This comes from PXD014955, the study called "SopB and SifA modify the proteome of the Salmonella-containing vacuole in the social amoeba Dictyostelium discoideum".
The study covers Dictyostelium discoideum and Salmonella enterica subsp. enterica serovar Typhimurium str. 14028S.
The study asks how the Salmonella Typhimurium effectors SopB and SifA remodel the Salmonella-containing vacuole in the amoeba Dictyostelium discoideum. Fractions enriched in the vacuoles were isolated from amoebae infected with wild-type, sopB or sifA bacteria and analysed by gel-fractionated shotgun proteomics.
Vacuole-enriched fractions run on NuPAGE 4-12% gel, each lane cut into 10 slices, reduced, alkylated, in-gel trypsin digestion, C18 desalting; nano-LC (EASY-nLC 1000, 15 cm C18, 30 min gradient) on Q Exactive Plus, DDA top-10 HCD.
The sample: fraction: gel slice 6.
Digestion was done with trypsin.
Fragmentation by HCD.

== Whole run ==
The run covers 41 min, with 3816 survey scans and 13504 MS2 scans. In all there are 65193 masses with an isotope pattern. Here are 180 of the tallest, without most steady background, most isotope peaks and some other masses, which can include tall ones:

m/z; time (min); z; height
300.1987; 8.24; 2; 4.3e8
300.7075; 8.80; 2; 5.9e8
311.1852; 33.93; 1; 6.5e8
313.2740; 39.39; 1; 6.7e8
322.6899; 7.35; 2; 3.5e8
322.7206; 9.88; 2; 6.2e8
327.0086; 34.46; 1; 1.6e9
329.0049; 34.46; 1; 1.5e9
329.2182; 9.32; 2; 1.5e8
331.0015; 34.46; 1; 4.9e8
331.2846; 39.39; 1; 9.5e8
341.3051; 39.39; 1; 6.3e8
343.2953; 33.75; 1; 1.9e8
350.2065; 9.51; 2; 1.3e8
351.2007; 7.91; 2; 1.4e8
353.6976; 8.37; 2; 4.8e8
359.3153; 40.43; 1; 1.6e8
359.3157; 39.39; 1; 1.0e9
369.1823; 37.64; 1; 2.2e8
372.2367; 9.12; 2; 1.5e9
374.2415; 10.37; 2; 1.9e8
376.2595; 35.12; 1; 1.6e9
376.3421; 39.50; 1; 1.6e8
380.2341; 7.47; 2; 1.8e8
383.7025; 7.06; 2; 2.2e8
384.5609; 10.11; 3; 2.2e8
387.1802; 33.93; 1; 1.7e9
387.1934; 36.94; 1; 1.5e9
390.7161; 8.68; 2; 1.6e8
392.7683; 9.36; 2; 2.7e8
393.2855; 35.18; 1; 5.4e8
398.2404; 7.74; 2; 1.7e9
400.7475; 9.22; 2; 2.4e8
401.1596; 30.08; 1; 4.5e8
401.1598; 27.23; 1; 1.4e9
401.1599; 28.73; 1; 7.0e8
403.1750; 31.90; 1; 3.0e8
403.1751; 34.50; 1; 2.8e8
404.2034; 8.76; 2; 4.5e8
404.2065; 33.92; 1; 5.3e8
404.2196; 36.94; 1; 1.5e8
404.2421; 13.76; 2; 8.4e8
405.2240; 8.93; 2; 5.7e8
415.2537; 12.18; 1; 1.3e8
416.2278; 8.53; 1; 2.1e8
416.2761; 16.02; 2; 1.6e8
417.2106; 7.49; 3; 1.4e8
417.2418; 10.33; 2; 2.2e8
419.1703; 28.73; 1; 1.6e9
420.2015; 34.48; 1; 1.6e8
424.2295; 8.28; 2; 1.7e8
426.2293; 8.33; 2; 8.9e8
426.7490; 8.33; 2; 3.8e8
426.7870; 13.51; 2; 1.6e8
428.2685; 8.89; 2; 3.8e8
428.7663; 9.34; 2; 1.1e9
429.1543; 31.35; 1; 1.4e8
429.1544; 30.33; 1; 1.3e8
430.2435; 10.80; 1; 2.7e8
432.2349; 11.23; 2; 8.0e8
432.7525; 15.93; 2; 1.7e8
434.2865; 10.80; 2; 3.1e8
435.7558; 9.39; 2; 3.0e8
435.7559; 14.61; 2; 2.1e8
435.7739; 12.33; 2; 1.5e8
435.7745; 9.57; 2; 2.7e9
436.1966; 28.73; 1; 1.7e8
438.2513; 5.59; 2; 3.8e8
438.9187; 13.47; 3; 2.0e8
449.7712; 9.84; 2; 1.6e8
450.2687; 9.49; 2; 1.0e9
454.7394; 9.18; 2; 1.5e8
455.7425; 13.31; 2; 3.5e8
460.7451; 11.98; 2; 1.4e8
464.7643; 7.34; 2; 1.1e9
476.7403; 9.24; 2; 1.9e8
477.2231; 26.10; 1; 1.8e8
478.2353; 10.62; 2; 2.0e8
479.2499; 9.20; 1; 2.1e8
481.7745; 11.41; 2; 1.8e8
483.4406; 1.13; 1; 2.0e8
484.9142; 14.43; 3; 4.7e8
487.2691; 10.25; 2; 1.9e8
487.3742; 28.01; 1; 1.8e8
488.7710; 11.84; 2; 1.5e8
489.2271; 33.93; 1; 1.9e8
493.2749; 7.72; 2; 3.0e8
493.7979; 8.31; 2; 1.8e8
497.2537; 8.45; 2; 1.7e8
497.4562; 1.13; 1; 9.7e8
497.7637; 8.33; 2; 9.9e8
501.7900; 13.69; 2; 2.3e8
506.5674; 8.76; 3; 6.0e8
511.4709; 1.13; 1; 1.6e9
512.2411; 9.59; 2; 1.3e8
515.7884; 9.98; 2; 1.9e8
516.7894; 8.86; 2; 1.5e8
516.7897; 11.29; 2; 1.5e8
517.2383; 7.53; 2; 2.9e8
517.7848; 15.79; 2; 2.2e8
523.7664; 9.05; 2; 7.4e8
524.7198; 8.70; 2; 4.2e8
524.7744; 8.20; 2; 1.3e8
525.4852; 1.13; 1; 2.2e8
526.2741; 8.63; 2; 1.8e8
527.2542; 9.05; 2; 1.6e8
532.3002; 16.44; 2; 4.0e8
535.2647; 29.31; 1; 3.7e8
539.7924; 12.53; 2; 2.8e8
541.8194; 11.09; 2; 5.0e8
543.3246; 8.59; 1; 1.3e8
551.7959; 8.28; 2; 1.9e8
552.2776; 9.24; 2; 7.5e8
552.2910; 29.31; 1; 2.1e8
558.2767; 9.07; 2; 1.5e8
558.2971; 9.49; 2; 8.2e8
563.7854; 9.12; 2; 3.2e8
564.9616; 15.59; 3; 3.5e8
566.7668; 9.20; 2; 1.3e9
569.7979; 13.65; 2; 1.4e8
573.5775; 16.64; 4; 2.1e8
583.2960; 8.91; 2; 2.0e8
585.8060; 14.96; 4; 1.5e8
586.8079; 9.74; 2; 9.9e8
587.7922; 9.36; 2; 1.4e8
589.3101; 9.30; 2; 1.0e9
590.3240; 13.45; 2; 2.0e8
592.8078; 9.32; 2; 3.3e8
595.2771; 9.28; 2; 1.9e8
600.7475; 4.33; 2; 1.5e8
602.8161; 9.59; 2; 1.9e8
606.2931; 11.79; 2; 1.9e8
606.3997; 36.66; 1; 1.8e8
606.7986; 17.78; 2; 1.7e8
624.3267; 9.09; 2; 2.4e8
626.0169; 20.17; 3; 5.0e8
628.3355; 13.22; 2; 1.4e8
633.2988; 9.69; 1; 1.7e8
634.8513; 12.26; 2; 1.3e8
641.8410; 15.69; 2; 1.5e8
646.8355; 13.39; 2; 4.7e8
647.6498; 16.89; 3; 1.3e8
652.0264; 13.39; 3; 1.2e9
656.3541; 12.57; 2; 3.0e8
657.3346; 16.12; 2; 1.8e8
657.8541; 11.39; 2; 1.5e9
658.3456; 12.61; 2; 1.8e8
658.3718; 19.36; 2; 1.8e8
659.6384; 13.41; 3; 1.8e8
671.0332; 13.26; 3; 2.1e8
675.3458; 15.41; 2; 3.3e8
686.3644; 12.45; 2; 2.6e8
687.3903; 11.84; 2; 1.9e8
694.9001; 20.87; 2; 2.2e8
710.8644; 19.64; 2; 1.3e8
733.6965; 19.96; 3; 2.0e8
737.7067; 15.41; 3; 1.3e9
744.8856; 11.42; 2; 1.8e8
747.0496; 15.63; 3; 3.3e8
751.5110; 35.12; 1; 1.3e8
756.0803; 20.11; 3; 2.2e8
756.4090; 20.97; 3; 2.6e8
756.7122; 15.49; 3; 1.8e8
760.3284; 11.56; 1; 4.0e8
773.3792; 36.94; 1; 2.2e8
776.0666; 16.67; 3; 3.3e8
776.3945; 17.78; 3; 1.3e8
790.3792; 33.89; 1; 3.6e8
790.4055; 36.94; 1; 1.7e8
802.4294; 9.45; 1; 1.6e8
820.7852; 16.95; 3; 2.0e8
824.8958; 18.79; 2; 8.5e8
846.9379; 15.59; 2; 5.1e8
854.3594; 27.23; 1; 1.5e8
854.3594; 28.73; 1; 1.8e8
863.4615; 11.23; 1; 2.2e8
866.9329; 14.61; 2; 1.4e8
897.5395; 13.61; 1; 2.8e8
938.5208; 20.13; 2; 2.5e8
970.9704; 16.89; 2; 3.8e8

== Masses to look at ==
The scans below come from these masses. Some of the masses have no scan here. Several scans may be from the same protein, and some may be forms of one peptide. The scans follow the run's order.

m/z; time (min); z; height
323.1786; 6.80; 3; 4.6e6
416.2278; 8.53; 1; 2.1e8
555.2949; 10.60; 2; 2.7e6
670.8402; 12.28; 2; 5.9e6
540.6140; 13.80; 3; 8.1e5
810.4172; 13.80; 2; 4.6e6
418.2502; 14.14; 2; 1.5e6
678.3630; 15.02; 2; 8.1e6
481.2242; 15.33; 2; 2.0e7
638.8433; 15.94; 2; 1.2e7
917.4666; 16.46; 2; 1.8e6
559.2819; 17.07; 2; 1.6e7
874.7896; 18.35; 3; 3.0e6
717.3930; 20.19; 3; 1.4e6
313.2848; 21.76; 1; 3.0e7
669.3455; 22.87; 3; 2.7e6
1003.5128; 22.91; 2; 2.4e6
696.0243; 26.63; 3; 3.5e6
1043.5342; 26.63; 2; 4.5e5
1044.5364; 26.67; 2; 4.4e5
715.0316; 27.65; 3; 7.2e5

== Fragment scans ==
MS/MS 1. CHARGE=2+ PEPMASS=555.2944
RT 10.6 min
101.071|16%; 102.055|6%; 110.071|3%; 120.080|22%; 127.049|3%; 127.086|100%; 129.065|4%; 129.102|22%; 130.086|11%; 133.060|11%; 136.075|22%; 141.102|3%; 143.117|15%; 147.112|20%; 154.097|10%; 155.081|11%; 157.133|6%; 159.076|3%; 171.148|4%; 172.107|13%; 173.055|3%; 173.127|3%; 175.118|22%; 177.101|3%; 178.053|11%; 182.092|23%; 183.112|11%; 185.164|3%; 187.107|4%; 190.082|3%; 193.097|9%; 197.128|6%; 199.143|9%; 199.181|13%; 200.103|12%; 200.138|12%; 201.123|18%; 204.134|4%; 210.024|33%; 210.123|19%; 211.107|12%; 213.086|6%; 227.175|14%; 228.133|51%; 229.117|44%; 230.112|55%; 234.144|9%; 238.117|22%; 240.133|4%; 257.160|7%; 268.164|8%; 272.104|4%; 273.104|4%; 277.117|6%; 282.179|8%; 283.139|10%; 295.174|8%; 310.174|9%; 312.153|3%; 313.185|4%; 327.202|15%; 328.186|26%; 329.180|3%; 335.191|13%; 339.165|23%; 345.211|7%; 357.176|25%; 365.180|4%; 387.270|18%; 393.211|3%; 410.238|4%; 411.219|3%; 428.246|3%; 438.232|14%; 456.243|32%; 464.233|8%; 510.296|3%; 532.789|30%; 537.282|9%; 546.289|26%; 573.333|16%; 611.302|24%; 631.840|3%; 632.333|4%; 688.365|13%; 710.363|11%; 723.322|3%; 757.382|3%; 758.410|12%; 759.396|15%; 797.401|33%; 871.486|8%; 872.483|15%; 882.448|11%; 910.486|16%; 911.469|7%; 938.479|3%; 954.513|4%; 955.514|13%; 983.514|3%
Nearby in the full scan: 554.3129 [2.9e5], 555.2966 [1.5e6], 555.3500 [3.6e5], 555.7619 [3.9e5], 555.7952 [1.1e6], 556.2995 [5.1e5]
First choice: QAISVFETSK - 99%
Annotation: a1 at 101.071; Imm-E at 102.055; Imm-F at 120.080; y1-H2O at 129.102; y1-NH3 at 130.086; y1 at 147.112; a2 at 172.107; b2-H2O at 182.092; b2 at 200.103; y2 at 234.144; b3-H2O at 295.174; b3 at 313.185; y3 at 335.191; y4 at 464.233; precursor-H2O²⁺ at 546.289; y5 at 611.302; y6 at 710.363; b7-H2O at 757.382; y7 at 797.401; y8 at 910.486

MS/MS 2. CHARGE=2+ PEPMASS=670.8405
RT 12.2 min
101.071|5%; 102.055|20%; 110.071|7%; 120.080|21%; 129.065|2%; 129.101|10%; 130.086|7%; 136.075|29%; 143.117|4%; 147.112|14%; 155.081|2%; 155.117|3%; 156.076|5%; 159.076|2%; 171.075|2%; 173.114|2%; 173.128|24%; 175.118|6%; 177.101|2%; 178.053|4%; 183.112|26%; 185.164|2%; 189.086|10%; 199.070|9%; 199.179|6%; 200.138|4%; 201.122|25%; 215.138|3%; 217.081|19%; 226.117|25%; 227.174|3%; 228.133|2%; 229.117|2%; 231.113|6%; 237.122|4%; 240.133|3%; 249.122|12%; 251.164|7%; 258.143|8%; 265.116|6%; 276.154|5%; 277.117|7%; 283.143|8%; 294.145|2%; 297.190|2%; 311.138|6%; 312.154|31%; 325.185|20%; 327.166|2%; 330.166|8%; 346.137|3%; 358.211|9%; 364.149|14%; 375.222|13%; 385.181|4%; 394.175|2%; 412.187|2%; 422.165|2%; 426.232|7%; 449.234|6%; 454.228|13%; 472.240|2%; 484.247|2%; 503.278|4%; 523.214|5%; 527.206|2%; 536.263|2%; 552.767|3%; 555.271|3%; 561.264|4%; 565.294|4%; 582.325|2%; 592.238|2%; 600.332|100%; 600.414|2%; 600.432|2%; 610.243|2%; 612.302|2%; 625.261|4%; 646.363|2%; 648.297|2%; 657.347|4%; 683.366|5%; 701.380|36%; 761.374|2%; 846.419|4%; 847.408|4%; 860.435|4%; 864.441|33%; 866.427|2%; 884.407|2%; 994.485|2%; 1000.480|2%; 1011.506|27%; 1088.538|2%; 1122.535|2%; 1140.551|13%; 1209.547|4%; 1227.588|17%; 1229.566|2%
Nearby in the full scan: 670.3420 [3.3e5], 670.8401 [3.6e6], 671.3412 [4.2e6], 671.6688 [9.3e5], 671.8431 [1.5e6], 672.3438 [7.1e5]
First choice: ISEFYTPQVEK - 99%
Annotation: Imm-Q at 101.071; Imm-E at 102.055; Imm-F at 120.080; y1-H2O at 129.101; y1-NH3 at 130.086; Imm-Y at 136.075; y1 at 147.112; a2 at 173.128; b2-H2O at 183.112; internal SE-CO at 189.086; internal SE-H2O at 199.070; internal QV-CO at 200.138; b2 at 201.122; internal SE at 217.081; internal PQ at 226.117; internal QV at 228.133; internal VE at 229.117; internal YT-CO at 237.122; internal EF-CO at 249.122; y2-H2O at 258.143; internal YT at 265.116; y2 at 276.154; internal EF at 277.117; internal FY-CO at 283.143; internal FY at 311.138; b3-H2O at 312.154; internal PQV at 325.185; internal TPQ at 327.166; b3 at 330.166; internal SEF-H2O at 346.137; internal SEF at 364.149; y3 at 375.222; internal FYT-H2O at 394.175; internal FYT at 412.187; internal TPQV at 426.232; internal PQVE at 454.228; y4 at 503.278; y5-H2O at 582.325; y5 at 600.332; y6-H2O at 683.366; y6 at 701.380; y7-NH3 at 847.408; y7 at 864.441; y8-NH3 at 994.485; y8 at 1011.506; y9-H2O at 1122.535; y9 at 1140.551; y10 at 1227.588

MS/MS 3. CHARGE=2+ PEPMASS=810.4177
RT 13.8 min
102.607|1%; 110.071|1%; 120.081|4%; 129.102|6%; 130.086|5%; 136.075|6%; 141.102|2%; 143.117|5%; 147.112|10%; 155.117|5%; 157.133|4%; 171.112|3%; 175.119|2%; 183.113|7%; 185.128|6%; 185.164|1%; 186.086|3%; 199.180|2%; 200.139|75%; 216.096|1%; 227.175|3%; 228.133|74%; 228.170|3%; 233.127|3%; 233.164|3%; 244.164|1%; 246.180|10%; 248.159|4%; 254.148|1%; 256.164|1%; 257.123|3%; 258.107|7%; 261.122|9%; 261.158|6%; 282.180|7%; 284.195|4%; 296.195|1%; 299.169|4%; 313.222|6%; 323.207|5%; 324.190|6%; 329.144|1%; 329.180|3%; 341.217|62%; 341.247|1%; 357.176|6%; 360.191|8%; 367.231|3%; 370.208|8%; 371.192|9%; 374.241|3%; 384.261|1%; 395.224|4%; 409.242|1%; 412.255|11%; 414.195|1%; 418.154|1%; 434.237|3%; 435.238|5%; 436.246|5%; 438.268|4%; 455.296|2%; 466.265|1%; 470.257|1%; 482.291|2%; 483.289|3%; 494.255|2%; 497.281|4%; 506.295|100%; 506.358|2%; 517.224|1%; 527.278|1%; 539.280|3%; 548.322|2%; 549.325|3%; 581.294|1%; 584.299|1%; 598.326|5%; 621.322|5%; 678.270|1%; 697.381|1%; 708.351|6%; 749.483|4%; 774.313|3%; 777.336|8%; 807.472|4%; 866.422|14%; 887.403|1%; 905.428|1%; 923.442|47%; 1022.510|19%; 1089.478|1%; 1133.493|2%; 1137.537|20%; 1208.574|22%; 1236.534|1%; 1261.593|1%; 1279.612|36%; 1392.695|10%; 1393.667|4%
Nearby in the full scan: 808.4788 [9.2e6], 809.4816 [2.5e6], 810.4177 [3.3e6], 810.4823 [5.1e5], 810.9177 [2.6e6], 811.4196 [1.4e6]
First choice: NLIAADVGGTSDPYVK - 99%
Annotation: y1-H2O at 129.102; y1-NH3 at 130.086; Imm-Y at 136.075; y1 at 147.112; internal IA-CO at 157.133; internal IA at 185.128; internal LI-CO at 199.180; a2 at 200.139; internal GGT at 216.096; internal LI at 227.175; b2 at 228.133; y2-H2O at 228.170; internal PY-CO at 233.127; y2 at 246.180; internal IAA at 256.164; internal AAD at 258.107; internal PY at 261.122; a3 at 313.222; b3-H2O at 323.207; b3-NH3 at 324.190; internal DVGG at 329.144; b3 at 341.217; internal AADV at 357.176; internal PYV at 360.191; internal IAAD at 371.192; a4 at 384.261; b4-NH3 at 395.224; y3 at 409.242; b4 at 412.255; a5 at 455.296; b5-NH3 at 466.265; b5 at 483.289; y4 at 506.295; b6-NH3 at 581.294; y5 at 621.322; b7 at 697.381; y6 at 708.351; y8 at 866.422; y9-H2O at 905.428; y9 at 923.442; y10 at 1022.510; y11 at 1137.537; y12 at 1208.574; y13-H2O at 1261.593; y13 at 1279.612; y14 at 1392.695

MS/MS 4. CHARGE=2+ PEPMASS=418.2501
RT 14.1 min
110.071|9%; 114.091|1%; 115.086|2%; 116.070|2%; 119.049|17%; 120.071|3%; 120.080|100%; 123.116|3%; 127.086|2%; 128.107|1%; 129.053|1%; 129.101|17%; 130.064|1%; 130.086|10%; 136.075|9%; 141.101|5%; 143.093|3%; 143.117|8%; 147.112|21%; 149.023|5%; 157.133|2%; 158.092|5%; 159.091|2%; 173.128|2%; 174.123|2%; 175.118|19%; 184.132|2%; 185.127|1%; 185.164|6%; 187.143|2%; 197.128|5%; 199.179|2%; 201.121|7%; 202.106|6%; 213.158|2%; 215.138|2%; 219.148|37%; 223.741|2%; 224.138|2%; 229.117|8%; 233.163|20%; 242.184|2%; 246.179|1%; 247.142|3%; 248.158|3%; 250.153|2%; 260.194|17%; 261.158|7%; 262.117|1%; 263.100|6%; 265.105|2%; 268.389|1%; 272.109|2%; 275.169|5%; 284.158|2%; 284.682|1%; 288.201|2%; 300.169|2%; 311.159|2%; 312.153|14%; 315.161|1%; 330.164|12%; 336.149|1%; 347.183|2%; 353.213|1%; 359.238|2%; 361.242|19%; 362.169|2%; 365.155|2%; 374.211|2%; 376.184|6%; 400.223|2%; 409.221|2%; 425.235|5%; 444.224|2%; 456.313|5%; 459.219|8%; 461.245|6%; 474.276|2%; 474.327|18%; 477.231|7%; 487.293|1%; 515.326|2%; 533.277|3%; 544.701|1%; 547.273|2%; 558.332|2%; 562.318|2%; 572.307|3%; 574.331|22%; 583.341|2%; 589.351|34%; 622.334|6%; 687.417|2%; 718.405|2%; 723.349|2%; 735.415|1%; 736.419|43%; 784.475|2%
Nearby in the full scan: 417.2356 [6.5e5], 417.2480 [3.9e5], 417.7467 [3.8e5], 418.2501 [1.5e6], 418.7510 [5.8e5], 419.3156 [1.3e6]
First choice: VFDLTLK - 95%
Annotation: Imm-F at 120.080; y1-H2O at 129.101; y1-NH3 at 130.086; y1 at 147.112; internal LT-CO at 187.143; internal LT-H2O at 197.128; internal DL-CO at 201.121; internal LT at 215.138; a2 at 219.148; internal DL at 229.117; y2-H2O at 242.184; b2 at 247.142; y2 at 260.194; internal FD at 263.100; internal DLT-H2O at 312.153; internal DLT at 330.164; y3 at 361.242; b3 at 362.169; internal FDL at 376.184; y4-H2O at 456.313; y4 at 474.327; internal FDLT at 477.231; y5 at 589.351; y6-H2O at 718.405; y6 at 736.419

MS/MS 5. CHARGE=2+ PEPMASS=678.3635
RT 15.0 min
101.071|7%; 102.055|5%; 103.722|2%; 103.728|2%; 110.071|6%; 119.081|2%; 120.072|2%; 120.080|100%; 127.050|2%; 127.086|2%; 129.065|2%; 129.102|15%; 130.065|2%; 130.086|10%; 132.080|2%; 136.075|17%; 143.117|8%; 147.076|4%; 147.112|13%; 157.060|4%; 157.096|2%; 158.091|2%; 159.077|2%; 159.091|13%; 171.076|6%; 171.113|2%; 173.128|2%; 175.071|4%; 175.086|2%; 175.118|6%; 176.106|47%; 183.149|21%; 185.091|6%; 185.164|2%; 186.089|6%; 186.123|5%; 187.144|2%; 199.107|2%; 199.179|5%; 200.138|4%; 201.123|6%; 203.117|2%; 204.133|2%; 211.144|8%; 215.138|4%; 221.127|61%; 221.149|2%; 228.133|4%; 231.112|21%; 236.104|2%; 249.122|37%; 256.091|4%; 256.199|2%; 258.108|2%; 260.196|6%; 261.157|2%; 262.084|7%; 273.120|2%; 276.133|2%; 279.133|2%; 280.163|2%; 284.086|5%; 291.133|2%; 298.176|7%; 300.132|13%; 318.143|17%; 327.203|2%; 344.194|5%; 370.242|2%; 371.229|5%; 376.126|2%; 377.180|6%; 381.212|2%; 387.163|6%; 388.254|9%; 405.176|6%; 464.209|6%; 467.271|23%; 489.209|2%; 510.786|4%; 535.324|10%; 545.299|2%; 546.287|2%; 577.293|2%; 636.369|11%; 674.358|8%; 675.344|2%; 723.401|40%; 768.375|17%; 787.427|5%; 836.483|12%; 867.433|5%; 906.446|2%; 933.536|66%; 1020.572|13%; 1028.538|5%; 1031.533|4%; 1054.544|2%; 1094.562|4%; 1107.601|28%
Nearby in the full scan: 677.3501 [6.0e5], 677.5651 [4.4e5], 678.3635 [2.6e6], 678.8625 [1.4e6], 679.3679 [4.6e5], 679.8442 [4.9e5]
First choice: FTSSPISTFQIK - 99%
Annotation: Imm-Q at 101.071; Imm-F at 120.080; y1-H2O at 129.102; y1-NH3 at 130.086; internal SS-CO at 147.076; y1 at 147.112; internal SS-H2O at 157.060; internal SP-CO at 157.096; internal IS-CO at 173.128; internal SS at 175.071; internal PI-CO at 183.149; internal SP at 185.091; internal IS at 201.123; internal PI at 211.144; a2 at 221.127; b2-H2O at 231.112; b2 at 249.122; y2 at 260.196; internal FQ at 276.133; internal SPI-H2O at 280.163; internal SPI at 298.176; b3-H2O at 318.143; y3-H2O at 370.242; y3-NH3 at 371.229; internal TFQ at 377.180; y3 at 388.254; b4-H2O at 405.176; internal STFQ at 464.209; y8²⁺ at 467.271; y9²⁺ at 510.786; y4 at 535.324; y10-H2O²⁺ at 545.299; internal PISTF at 546.287; y5 at 636.369; y6 at 723.401; y7 at 836.483; y8 at 933.536; y9 at 1020.572; y10 at 1107.601

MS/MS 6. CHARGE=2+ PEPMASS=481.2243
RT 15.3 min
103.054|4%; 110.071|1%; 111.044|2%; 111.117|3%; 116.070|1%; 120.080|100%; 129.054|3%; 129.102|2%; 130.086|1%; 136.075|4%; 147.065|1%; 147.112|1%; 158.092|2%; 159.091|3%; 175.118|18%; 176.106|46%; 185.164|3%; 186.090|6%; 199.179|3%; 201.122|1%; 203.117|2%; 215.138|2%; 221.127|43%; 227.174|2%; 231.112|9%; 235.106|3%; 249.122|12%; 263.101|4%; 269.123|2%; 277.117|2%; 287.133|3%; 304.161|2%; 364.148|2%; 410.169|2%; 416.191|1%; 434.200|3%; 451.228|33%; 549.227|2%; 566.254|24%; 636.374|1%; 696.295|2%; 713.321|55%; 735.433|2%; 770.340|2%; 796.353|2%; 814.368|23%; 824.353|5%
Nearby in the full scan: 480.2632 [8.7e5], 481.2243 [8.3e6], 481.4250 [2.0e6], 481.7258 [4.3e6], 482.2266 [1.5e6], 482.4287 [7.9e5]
First choice: FTFDFER - 99%
Annotation: Imm-F at 120.080; y1-NH3 at 158.092; y1 at 175.118; a2 at 221.127; b2-H2O at 231.112; internal FD-CO at 235.106; b2 at 249.122; internal FD at 263.101; internal FE at 277.117; y2-NH3 at 287.133; y2 at 304.161; internal TFD at 364.148; internal FDF at 410.169; y3-NH3 at 434.200; y3 at 451.228; y4-NH3 at 549.227; y4 at 566.254; y5-NH3 at 696.295; y5 at 713.321; y6-H2O at 796.353; y6 at 814.368

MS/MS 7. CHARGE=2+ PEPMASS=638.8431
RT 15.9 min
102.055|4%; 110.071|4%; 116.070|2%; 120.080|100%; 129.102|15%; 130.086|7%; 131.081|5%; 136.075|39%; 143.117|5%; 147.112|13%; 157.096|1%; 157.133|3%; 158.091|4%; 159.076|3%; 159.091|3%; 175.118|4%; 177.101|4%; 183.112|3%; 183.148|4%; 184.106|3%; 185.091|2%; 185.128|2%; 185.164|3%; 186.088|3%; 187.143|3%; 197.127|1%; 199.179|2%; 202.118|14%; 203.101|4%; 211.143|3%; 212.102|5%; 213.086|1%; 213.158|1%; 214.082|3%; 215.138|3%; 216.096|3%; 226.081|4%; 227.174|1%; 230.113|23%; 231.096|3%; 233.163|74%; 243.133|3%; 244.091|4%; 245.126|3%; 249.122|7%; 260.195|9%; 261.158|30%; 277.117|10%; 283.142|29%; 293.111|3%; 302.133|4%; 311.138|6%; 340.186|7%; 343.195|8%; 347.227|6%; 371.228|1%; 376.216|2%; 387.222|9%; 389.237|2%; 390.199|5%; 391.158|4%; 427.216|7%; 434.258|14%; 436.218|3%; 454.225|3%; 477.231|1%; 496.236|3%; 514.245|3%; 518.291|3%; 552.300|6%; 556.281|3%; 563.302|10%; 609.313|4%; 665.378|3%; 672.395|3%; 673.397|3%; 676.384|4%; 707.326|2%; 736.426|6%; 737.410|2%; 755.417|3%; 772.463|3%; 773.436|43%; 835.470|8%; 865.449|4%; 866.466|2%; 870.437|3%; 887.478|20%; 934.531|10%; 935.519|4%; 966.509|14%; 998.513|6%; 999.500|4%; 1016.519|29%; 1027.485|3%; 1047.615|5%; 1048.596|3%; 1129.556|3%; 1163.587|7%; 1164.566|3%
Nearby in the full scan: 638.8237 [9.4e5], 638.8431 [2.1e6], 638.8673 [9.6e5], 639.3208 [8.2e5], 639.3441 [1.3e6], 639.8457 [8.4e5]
First choice: LFENPLESSLK - 99%
Annotation: Imm-E at 102.055; Imm-F at 120.080; y1-H2O at 129.102; y1-NH3 at 130.086; y1 at 147.112; internal PL-CO at 183.148; internal NP-CO at 184.106; internal PL at 211.143; internal NP at 212.102; internal LE-CO at 215.138; internal EN-CO at 216.096; internal EN-H2O at 226.081; a2 at 233.163; internal LE at 243.133; internal EN at 244.091; internal FE-CO at 249.122; y2 at 260.195; b2 at 261.158; internal FE at 277.117; internal PLE at 340.186; y3 at 347.227; y7²⁺ at 387.222; b3 at 390.199; internal FEN at 391.158; internal PLES at 427.216; y4 at 434.258; internal ENPL at 454.225; internal PLESS at 514.245; y5 at 563.302; y6 at 676.384; y7 at 773.436; y8 at 887.478; y9-H2O at 998.513; y9-NH3 at 999.500; y9 at 1016.519; y10 at 1163.587

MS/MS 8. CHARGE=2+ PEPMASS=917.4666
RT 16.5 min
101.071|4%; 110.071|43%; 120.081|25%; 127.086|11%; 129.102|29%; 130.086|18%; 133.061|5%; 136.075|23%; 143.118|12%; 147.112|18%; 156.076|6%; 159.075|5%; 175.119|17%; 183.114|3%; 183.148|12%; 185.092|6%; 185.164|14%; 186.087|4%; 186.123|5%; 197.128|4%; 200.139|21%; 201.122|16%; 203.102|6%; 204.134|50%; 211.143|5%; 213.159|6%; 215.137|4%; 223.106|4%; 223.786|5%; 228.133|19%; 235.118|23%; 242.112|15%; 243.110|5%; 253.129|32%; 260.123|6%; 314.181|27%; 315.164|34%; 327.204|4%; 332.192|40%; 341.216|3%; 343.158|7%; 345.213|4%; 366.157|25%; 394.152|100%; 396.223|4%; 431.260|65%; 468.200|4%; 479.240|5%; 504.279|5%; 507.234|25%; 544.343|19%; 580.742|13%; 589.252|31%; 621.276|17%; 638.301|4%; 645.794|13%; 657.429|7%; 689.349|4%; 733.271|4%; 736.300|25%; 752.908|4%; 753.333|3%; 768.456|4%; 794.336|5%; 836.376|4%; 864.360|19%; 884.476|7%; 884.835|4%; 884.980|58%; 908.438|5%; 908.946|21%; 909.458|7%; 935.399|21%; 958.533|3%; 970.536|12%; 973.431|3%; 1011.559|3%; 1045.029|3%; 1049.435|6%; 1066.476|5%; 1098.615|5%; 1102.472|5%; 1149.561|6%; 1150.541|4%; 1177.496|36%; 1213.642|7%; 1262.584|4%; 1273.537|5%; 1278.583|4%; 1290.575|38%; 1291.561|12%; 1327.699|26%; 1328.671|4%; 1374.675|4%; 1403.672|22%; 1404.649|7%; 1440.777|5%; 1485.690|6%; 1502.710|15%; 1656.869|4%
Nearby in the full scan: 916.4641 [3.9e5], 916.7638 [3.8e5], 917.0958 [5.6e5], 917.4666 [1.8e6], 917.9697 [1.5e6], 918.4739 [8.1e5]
First choice: C[Pyro-carbamidomethyl]IHLNDQANQLIVQGK - 70%
Annotation: Imm-Q at 101.071; Imm-H at 110.071; y1-H2O at 129.102; y1-NH3 at 130.086; y1 at 147.112; internal IV-CO at 185.164; internal AN at 186.087; y2-H2O at 186.123; internal LN-CO at 200.139; y2 at 204.134; internal IV at 213.159; internal LN at 228.133; y3-H2O at 314.181; y3-NH3 at 315.164; y3 at 332.192; internal IVQ at 341.216; internal LND at 343.158; a3 at 366.157; b3 at 394.152; y4 at 431.260; b8²⁺ at 468.200; a4 at 479.240; b4 at 507.234; y5 at 544.343; b10-NH3²⁺ at 580.742; b10²⁺ at 589.252; b5 at 621.276; b11²⁺ at 645.794; y6 at 657.429; b6 at 736.300; y7-NH3 at 768.456; b7 at 864.360; precursor-NH3²⁺ at 908.946; b8 at 935.399; b9 at 1049.435; y10 at 1098.615; b10 at 1177.496; y11 at 1213.642; a11 at 1262.584; b11-NH3 at 1273.537; b11 at 1290.575; y12 at 1327.699; b12 at 1403.672; y13 at 1440.777; b13-NH3 at 1485.690; b13 at 1502.710

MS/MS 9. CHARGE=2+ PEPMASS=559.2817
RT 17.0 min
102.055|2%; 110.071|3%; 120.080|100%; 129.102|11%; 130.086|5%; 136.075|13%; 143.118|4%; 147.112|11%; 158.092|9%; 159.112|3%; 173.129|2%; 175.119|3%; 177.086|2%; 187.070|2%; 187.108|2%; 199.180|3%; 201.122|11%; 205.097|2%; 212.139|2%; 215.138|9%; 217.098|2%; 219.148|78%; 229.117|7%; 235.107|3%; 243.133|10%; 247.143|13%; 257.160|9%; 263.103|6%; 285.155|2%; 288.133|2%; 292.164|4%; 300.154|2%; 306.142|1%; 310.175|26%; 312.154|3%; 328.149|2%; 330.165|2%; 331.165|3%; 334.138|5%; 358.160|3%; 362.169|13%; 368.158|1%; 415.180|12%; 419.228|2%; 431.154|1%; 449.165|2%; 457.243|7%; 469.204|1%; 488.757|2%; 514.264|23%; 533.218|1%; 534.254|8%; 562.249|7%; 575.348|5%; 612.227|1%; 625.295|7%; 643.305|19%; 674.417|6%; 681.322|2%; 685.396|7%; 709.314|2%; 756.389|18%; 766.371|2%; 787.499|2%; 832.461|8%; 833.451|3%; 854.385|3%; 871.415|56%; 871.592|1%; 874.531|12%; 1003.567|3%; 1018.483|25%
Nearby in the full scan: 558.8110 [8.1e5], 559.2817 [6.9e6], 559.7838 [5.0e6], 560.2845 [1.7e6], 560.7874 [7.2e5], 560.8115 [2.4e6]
First choice: VFDIEGFYK - 99%
Annotation: Imm-E at 102.055; Imm-F at 120.080; y1-H2O at 129.102; y1-NH3 at 130.086; Imm-Y at 136.075; y1 at 147.112; internal EG at 187.070; internal DI-CO at 201.122; internal GF at 205.097; internal IE-CO at 215.138; a2 at 219.148; internal DI at 229.117; internal FD-CO at 235.107; internal IE at 243.133; b2 at 247.143; internal FD at 263.103; y2-H2O at 292.164; internal IEG at 300.154; y2 at 310.175; internal EGF at 334.138; internal DIE at 358.160; b3 at 362.169; internal GFY at 368.158; internal DIEG at 415.180; y3 at 457.243; y4 at 514.264; y5-H2O at 625.295; y5 at 643.305; y6 at 756.389; y7-NH3 at 854.385; y7 at 871.415; y8 at 1018.483

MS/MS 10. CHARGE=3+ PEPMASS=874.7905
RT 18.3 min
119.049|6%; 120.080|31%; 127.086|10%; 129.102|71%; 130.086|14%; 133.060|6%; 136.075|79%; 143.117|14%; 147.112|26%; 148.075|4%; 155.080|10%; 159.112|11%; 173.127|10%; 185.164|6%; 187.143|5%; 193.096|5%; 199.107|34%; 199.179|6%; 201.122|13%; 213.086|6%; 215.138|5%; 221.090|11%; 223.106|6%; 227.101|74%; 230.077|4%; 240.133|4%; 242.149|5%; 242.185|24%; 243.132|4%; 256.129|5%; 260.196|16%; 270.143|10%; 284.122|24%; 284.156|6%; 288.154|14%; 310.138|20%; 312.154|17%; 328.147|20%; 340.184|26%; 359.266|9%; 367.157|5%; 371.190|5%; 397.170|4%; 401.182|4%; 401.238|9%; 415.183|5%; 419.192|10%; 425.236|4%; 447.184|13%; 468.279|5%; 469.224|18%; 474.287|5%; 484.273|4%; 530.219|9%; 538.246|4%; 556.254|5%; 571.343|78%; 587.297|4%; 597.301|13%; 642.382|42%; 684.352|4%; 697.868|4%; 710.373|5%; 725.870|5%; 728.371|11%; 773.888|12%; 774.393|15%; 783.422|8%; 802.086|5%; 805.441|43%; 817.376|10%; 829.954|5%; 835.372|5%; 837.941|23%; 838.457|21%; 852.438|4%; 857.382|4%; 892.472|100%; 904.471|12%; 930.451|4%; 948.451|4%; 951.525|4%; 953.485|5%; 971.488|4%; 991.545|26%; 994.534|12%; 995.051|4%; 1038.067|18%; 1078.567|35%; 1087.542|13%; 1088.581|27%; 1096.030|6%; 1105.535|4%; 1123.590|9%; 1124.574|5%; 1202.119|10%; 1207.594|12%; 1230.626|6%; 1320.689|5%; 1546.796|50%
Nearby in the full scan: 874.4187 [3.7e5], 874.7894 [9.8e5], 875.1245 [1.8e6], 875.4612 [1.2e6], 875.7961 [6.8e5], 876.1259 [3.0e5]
First choice: YGPETSSILKPELESVSYAPDVLK - 99%
Annotation: internal GP-CO at 127.086; y1-H2O at 129.102; y1-NH3 at 130.086; Imm-Y at 136.075; y1 at 147.112; internal GP at 155.080; internal SI-CO at 173.127; a2 at 193.096; internal PE-CO at 199.107; internal SI at 201.122; internal PD at 213.086; internal EL-CO at 215.138; b2 at 221.090; internal PE at 227.101; y2-H2O at 242.185; internal EL at 243.132; y2 at 260.196; internal SSI-H2O at 270.143; internal GPE at 284.122; internal SSI at 288.154; internal PET-H2O at 310.138; internal PDV at 312.154; internal PET at 328.147; internal PEL at 340.184; y3 at 359.266; internal SSIL at 401.238; a4 at 419.192; internal PDVL at 425.236; b4 at 447.184; internal LKPE at 468.279; internal PELE at 469.224; y4 at 474.287; b5-H2O at 530.219; internal PELES at 556.254; y5 at 571.343; b11²⁺ at 587.297; y6 at 642.382; y14²⁺ at 773.888; y14²⁺ isotope at 774.393; y7 at 805.441; b8-H2O at 817.376; b8 at 835.372; y15²⁺ at 837.941; y8 at 892.472; b9-H2O at 930.451; b9 at 948.451; y9 at 991.545; y18²⁺ at 994.534; y19²⁺ at 1038.067; y10 at 1078.567; y20²⁺ at 1088.581; y11 at 1207.594; y12 at 1320.689; y14 at 1546.796

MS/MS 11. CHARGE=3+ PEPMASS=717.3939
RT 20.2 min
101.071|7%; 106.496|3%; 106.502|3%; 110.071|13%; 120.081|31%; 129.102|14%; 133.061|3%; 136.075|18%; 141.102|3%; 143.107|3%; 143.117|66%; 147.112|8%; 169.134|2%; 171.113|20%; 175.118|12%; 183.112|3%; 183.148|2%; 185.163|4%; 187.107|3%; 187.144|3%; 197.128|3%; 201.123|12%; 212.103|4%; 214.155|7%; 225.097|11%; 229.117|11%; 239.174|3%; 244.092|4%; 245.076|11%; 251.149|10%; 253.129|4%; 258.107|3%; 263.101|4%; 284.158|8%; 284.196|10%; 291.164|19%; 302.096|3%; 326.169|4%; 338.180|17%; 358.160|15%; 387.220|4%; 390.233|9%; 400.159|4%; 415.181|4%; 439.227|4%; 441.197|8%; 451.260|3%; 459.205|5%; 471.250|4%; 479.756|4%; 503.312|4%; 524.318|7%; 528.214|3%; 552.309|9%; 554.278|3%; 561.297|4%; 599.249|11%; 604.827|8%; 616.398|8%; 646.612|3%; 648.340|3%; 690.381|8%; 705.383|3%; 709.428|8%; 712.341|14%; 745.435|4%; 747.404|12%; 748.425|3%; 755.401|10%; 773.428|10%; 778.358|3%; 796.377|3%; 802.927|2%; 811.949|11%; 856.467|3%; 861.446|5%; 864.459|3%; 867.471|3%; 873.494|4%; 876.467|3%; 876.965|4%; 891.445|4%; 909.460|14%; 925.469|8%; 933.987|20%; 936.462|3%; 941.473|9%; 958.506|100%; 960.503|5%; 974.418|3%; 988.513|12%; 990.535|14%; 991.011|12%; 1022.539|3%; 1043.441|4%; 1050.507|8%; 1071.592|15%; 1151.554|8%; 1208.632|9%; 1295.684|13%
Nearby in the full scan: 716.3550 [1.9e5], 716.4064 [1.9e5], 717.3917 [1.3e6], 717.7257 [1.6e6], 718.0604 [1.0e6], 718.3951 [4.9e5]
First choice: GIIDELTISHLPNGPTAVFR - 99%
Annotation: Imm-H at 110.071; Imm-F at 120.081; a2 at 143.117; b2 at 171.113; y1 at 175.118; internal IS-H2O at 183.112; internal IS at 201.123; internal PN at 212.103; internal SH at 225.097; internal ID at 229.117; internal DE at 245.076; internal HL at 251.149; b3 at 284.196; internal ISH at 338.180; internal IDE at 358.160; internal TISH at 439.227; internal DELT at 459.205; y9-NH3²⁺ at 471.250; y9²⁺ at 479.756; y11²⁺ at 604.827; y12²⁺ at 648.340; y6 at 690.381; y7 at 747.404; y14²⁺ at 755.401; y15²⁺ at 811.949; b17-H2O²⁺ at 856.467; y8 at 861.446; y16-H2O²⁺ at 867.471; y16²⁺ at 876.467; y16²⁺ isotope at 876.965; y17-NH3²⁺ at 925.469; y17²⁺ at 933.987; y9-NH3 at 941.473; y9 at 958.506; b19²⁺ at 988.513; y18²⁺ at 990.535; y10 at 1071.592; y11 at 1208.632; y12 at 1295.684

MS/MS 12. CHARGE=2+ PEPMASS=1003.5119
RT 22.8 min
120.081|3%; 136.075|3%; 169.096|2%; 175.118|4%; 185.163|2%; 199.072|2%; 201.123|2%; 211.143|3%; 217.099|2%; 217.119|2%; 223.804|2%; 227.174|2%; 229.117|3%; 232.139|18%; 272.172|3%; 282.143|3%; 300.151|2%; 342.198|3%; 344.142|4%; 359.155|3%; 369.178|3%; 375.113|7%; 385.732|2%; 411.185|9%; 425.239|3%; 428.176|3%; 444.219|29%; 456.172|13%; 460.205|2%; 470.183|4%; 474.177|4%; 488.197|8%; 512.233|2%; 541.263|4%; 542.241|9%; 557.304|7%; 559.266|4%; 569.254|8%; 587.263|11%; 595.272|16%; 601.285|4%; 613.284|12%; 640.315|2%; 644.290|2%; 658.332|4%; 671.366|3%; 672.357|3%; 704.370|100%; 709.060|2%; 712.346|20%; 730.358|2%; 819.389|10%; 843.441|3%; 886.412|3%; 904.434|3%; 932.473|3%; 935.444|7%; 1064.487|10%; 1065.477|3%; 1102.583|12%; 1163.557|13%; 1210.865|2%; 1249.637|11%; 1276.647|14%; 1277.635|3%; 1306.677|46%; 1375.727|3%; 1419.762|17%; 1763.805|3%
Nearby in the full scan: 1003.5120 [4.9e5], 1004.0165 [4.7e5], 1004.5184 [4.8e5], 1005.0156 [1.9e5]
First choice: VGSDDLIGFVALDPSTFPR - 99%
Annotation: Imm-F at 120.081; y1 at 175.118; internal DL-CO at 201.123; internal LI at 227.174; internal DL at 229.117; y2 at 272.172; internal ALD at 300.151; internal DLI at 342.198; internal DDL at 344.142; b4 at 359.155; internal GSDD at 375.113; b5-H2O at 456.172; b5 at 474.177; a6 at 559.266; b6-H2O at 569.254; b6 at 587.263; y6 at 704.370; y7 at 819.389; b9-H2O at 886.412; b9 at 904.434; y8 at 932.473; y10 at 1102.583; y11 at 1249.637; y12 at 1306.677; y13 at 1419.762

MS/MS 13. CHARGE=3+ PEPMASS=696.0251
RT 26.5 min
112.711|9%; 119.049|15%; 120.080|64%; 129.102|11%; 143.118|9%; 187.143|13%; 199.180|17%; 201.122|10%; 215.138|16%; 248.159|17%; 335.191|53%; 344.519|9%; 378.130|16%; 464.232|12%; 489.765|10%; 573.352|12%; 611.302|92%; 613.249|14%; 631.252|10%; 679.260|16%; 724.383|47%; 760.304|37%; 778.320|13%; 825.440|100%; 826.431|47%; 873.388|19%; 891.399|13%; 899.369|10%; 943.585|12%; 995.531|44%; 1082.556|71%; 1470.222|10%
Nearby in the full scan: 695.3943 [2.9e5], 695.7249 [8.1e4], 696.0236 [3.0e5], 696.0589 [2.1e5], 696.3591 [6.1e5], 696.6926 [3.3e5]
First choice: FDDAETVLISGITLFESTK - 99%
Annotation: Imm-F at 120.080; y1-H2O at 129.102; internal IT-CO at 187.143; internal TV at 201.122; internal IT at 215.138; y2 at 248.159; y3 at 335.191; b3 at 378.130; y4 at 464.232; y9-NH3²⁺ at 489.765; y5 at 611.302; b6 at 679.260; y6 at 724.383; b7-H2O at 760.304; b7 at 778.320; y7 at 825.440; b8-H2O at 873.388; b8 at 891.399; y9 at 995.531; y10 at 1082.556

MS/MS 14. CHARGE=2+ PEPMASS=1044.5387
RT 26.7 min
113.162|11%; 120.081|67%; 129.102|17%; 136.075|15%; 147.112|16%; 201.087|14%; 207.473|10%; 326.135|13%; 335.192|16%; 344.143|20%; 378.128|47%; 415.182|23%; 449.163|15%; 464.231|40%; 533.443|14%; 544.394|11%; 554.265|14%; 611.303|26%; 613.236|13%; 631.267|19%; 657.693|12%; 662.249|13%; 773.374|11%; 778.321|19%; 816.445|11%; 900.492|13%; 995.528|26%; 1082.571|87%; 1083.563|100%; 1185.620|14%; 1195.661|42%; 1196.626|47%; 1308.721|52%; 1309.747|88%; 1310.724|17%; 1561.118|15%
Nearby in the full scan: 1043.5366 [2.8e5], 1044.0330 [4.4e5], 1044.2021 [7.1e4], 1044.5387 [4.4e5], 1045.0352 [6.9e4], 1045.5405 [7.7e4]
First choice: FDDAETVLISGITLFESTK with an M+2 precursor - 99%
Annotation: Imm-F at 120.081; y1-H2O at 129.102; y1 at 147.112; internal AE at 201.087; y3 at 335.192; b3 at 378.128; b4 at 449.163; y4 at 464.231; y5 at 611.303; b7 at 778.321; y9 at 995.528; y10 at 1082.571; y11 at 1195.661; y12 at 1308.721

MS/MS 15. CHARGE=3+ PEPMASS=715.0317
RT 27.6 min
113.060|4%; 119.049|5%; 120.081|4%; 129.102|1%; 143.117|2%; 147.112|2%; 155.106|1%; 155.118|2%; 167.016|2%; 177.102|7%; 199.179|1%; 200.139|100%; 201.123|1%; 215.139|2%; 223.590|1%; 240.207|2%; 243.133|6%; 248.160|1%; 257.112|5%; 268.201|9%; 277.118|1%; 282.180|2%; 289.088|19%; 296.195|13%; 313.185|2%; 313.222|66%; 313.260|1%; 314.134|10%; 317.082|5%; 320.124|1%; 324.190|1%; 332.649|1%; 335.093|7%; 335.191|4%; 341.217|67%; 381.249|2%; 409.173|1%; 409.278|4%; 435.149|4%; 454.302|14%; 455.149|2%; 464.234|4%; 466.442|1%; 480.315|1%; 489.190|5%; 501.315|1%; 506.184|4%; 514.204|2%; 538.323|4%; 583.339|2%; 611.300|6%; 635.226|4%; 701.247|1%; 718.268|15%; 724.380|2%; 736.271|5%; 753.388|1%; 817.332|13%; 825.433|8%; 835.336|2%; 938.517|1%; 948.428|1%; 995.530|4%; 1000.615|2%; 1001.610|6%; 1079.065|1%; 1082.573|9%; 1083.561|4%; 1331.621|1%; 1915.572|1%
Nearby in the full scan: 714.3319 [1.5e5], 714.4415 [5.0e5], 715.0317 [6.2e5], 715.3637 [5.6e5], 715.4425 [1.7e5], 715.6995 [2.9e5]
Compared with scan 13, the neutral mass is about 57.02 Da heavier. Shared peaks include scan 13's y2, y3, y4, y5, y6, y7, y9 and y10. Shifted by that mass: that scan's b3 to 435.149, b6 to 736.271, b7 to 835.336, b8 to 948.428.
First choice: [Carbamidomethyl]-FDDAETVLISGITLFESTK - 65%; FD[Carbamidomethyl]DAETVLISGITLFESTK - 10%
These differ only in where the modification sits.
Annotation (best match): Imm-F at 120.081; y1-H2O at 129.102; y1 at 147.112; a1 at 177.102; y2 at 248.160; b2 at 320.124; y3 at 335.191; b3 at 435.149; y4 at 464.234; b4 at 506.184; y5 at 611.300; b5 at 635.226; b6-H2O at 718.268; y6 at 724.380; b6 at 736.271; b7-H2O at 817.332; y7 at 825.433; b7 at 835.336; y8 at 938.517; b8 at 948.428; y9 at 995.530; y10 at 1082.573

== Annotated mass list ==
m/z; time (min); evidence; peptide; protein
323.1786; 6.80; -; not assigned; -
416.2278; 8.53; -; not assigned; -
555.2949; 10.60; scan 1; QAISVFETSK; Uncharacterized protein (Q55EC2)
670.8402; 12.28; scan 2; ISEFYTPQVEK; Uncharacterized protein (Q55EC2)
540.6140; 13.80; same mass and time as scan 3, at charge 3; NLIAADVGGTSDPYVK; C2 domain-containing protein (Q86J14)
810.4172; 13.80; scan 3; NLIAADVGGTSDPYVK; C2 domain-containing protein (Q86J14)
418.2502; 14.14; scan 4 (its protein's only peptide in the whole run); VFDLTLK; csn2 (rests on one peptide)
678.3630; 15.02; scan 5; FTSSPISTFQIK; C2 domain-containing protein (Q86J14)
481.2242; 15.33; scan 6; FTFDFER; Uncharacterized protein (Q55EC2)
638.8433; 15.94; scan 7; LFENPLESSLK; Uncharacterized protein (Q55EC2)
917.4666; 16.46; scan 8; C[Pyro-carbamidomethyl]IHLNDQANQLIVQGK (uncertain); Uncharacterized protein (Q55EC2), if the peptide is right
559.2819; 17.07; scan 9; VFDIEGFYK; Uncharacterized protein (Q55EC2)
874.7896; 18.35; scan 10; YGPETSSILKPELESVSYAPDVLK; Uncharacterized protein (Q55EC2)
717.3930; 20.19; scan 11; GIIDELTISHLPNGPTAVFR; bxdc5
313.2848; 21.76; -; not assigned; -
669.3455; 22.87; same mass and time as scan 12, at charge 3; VGSDDLIGFVALDPSTFPR; C2 domain-containing protein (Q86J14)
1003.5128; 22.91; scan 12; VGSDDLIGFVALDPSTFPR; C2 domain-containing protein (Q86J14)
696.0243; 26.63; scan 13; FDDAETVLISGITLFESTK; Uncharacterized protein (Q55EC2)
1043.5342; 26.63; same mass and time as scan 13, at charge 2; FDDAETVLISGITLFESTK; Uncharacterized protein (Q55EC2)
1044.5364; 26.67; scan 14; FDDAETVLISGITLFESTK with an M+2 precursor; Uncharacterized protein (Q55EC2)
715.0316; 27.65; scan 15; [Carbamidomethyl]-FDDAETVLISGITLFESTK (uncertain); Uncharacterized protein (Q55EC2), if the peptide is right

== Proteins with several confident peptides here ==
- Scans 1, 2, 6, 7, 9, 10, 13 and 14: 7 peptides of Uncharacterized protein (DDB_G0270470, Q55EC2). These scans cover residues 90-100, 133-151, 236-245, 321-338, 360-368 and 391-414 of its 431 residues. Scans 8 and 15 may belong here too.
- Scans 3, 5 and 12: 3 peptides of C2 domain-containing protein (DDB_G0274273, Q86J14). These scans cover residues 104-115, 121-136 and 186-204 of its 320 residues.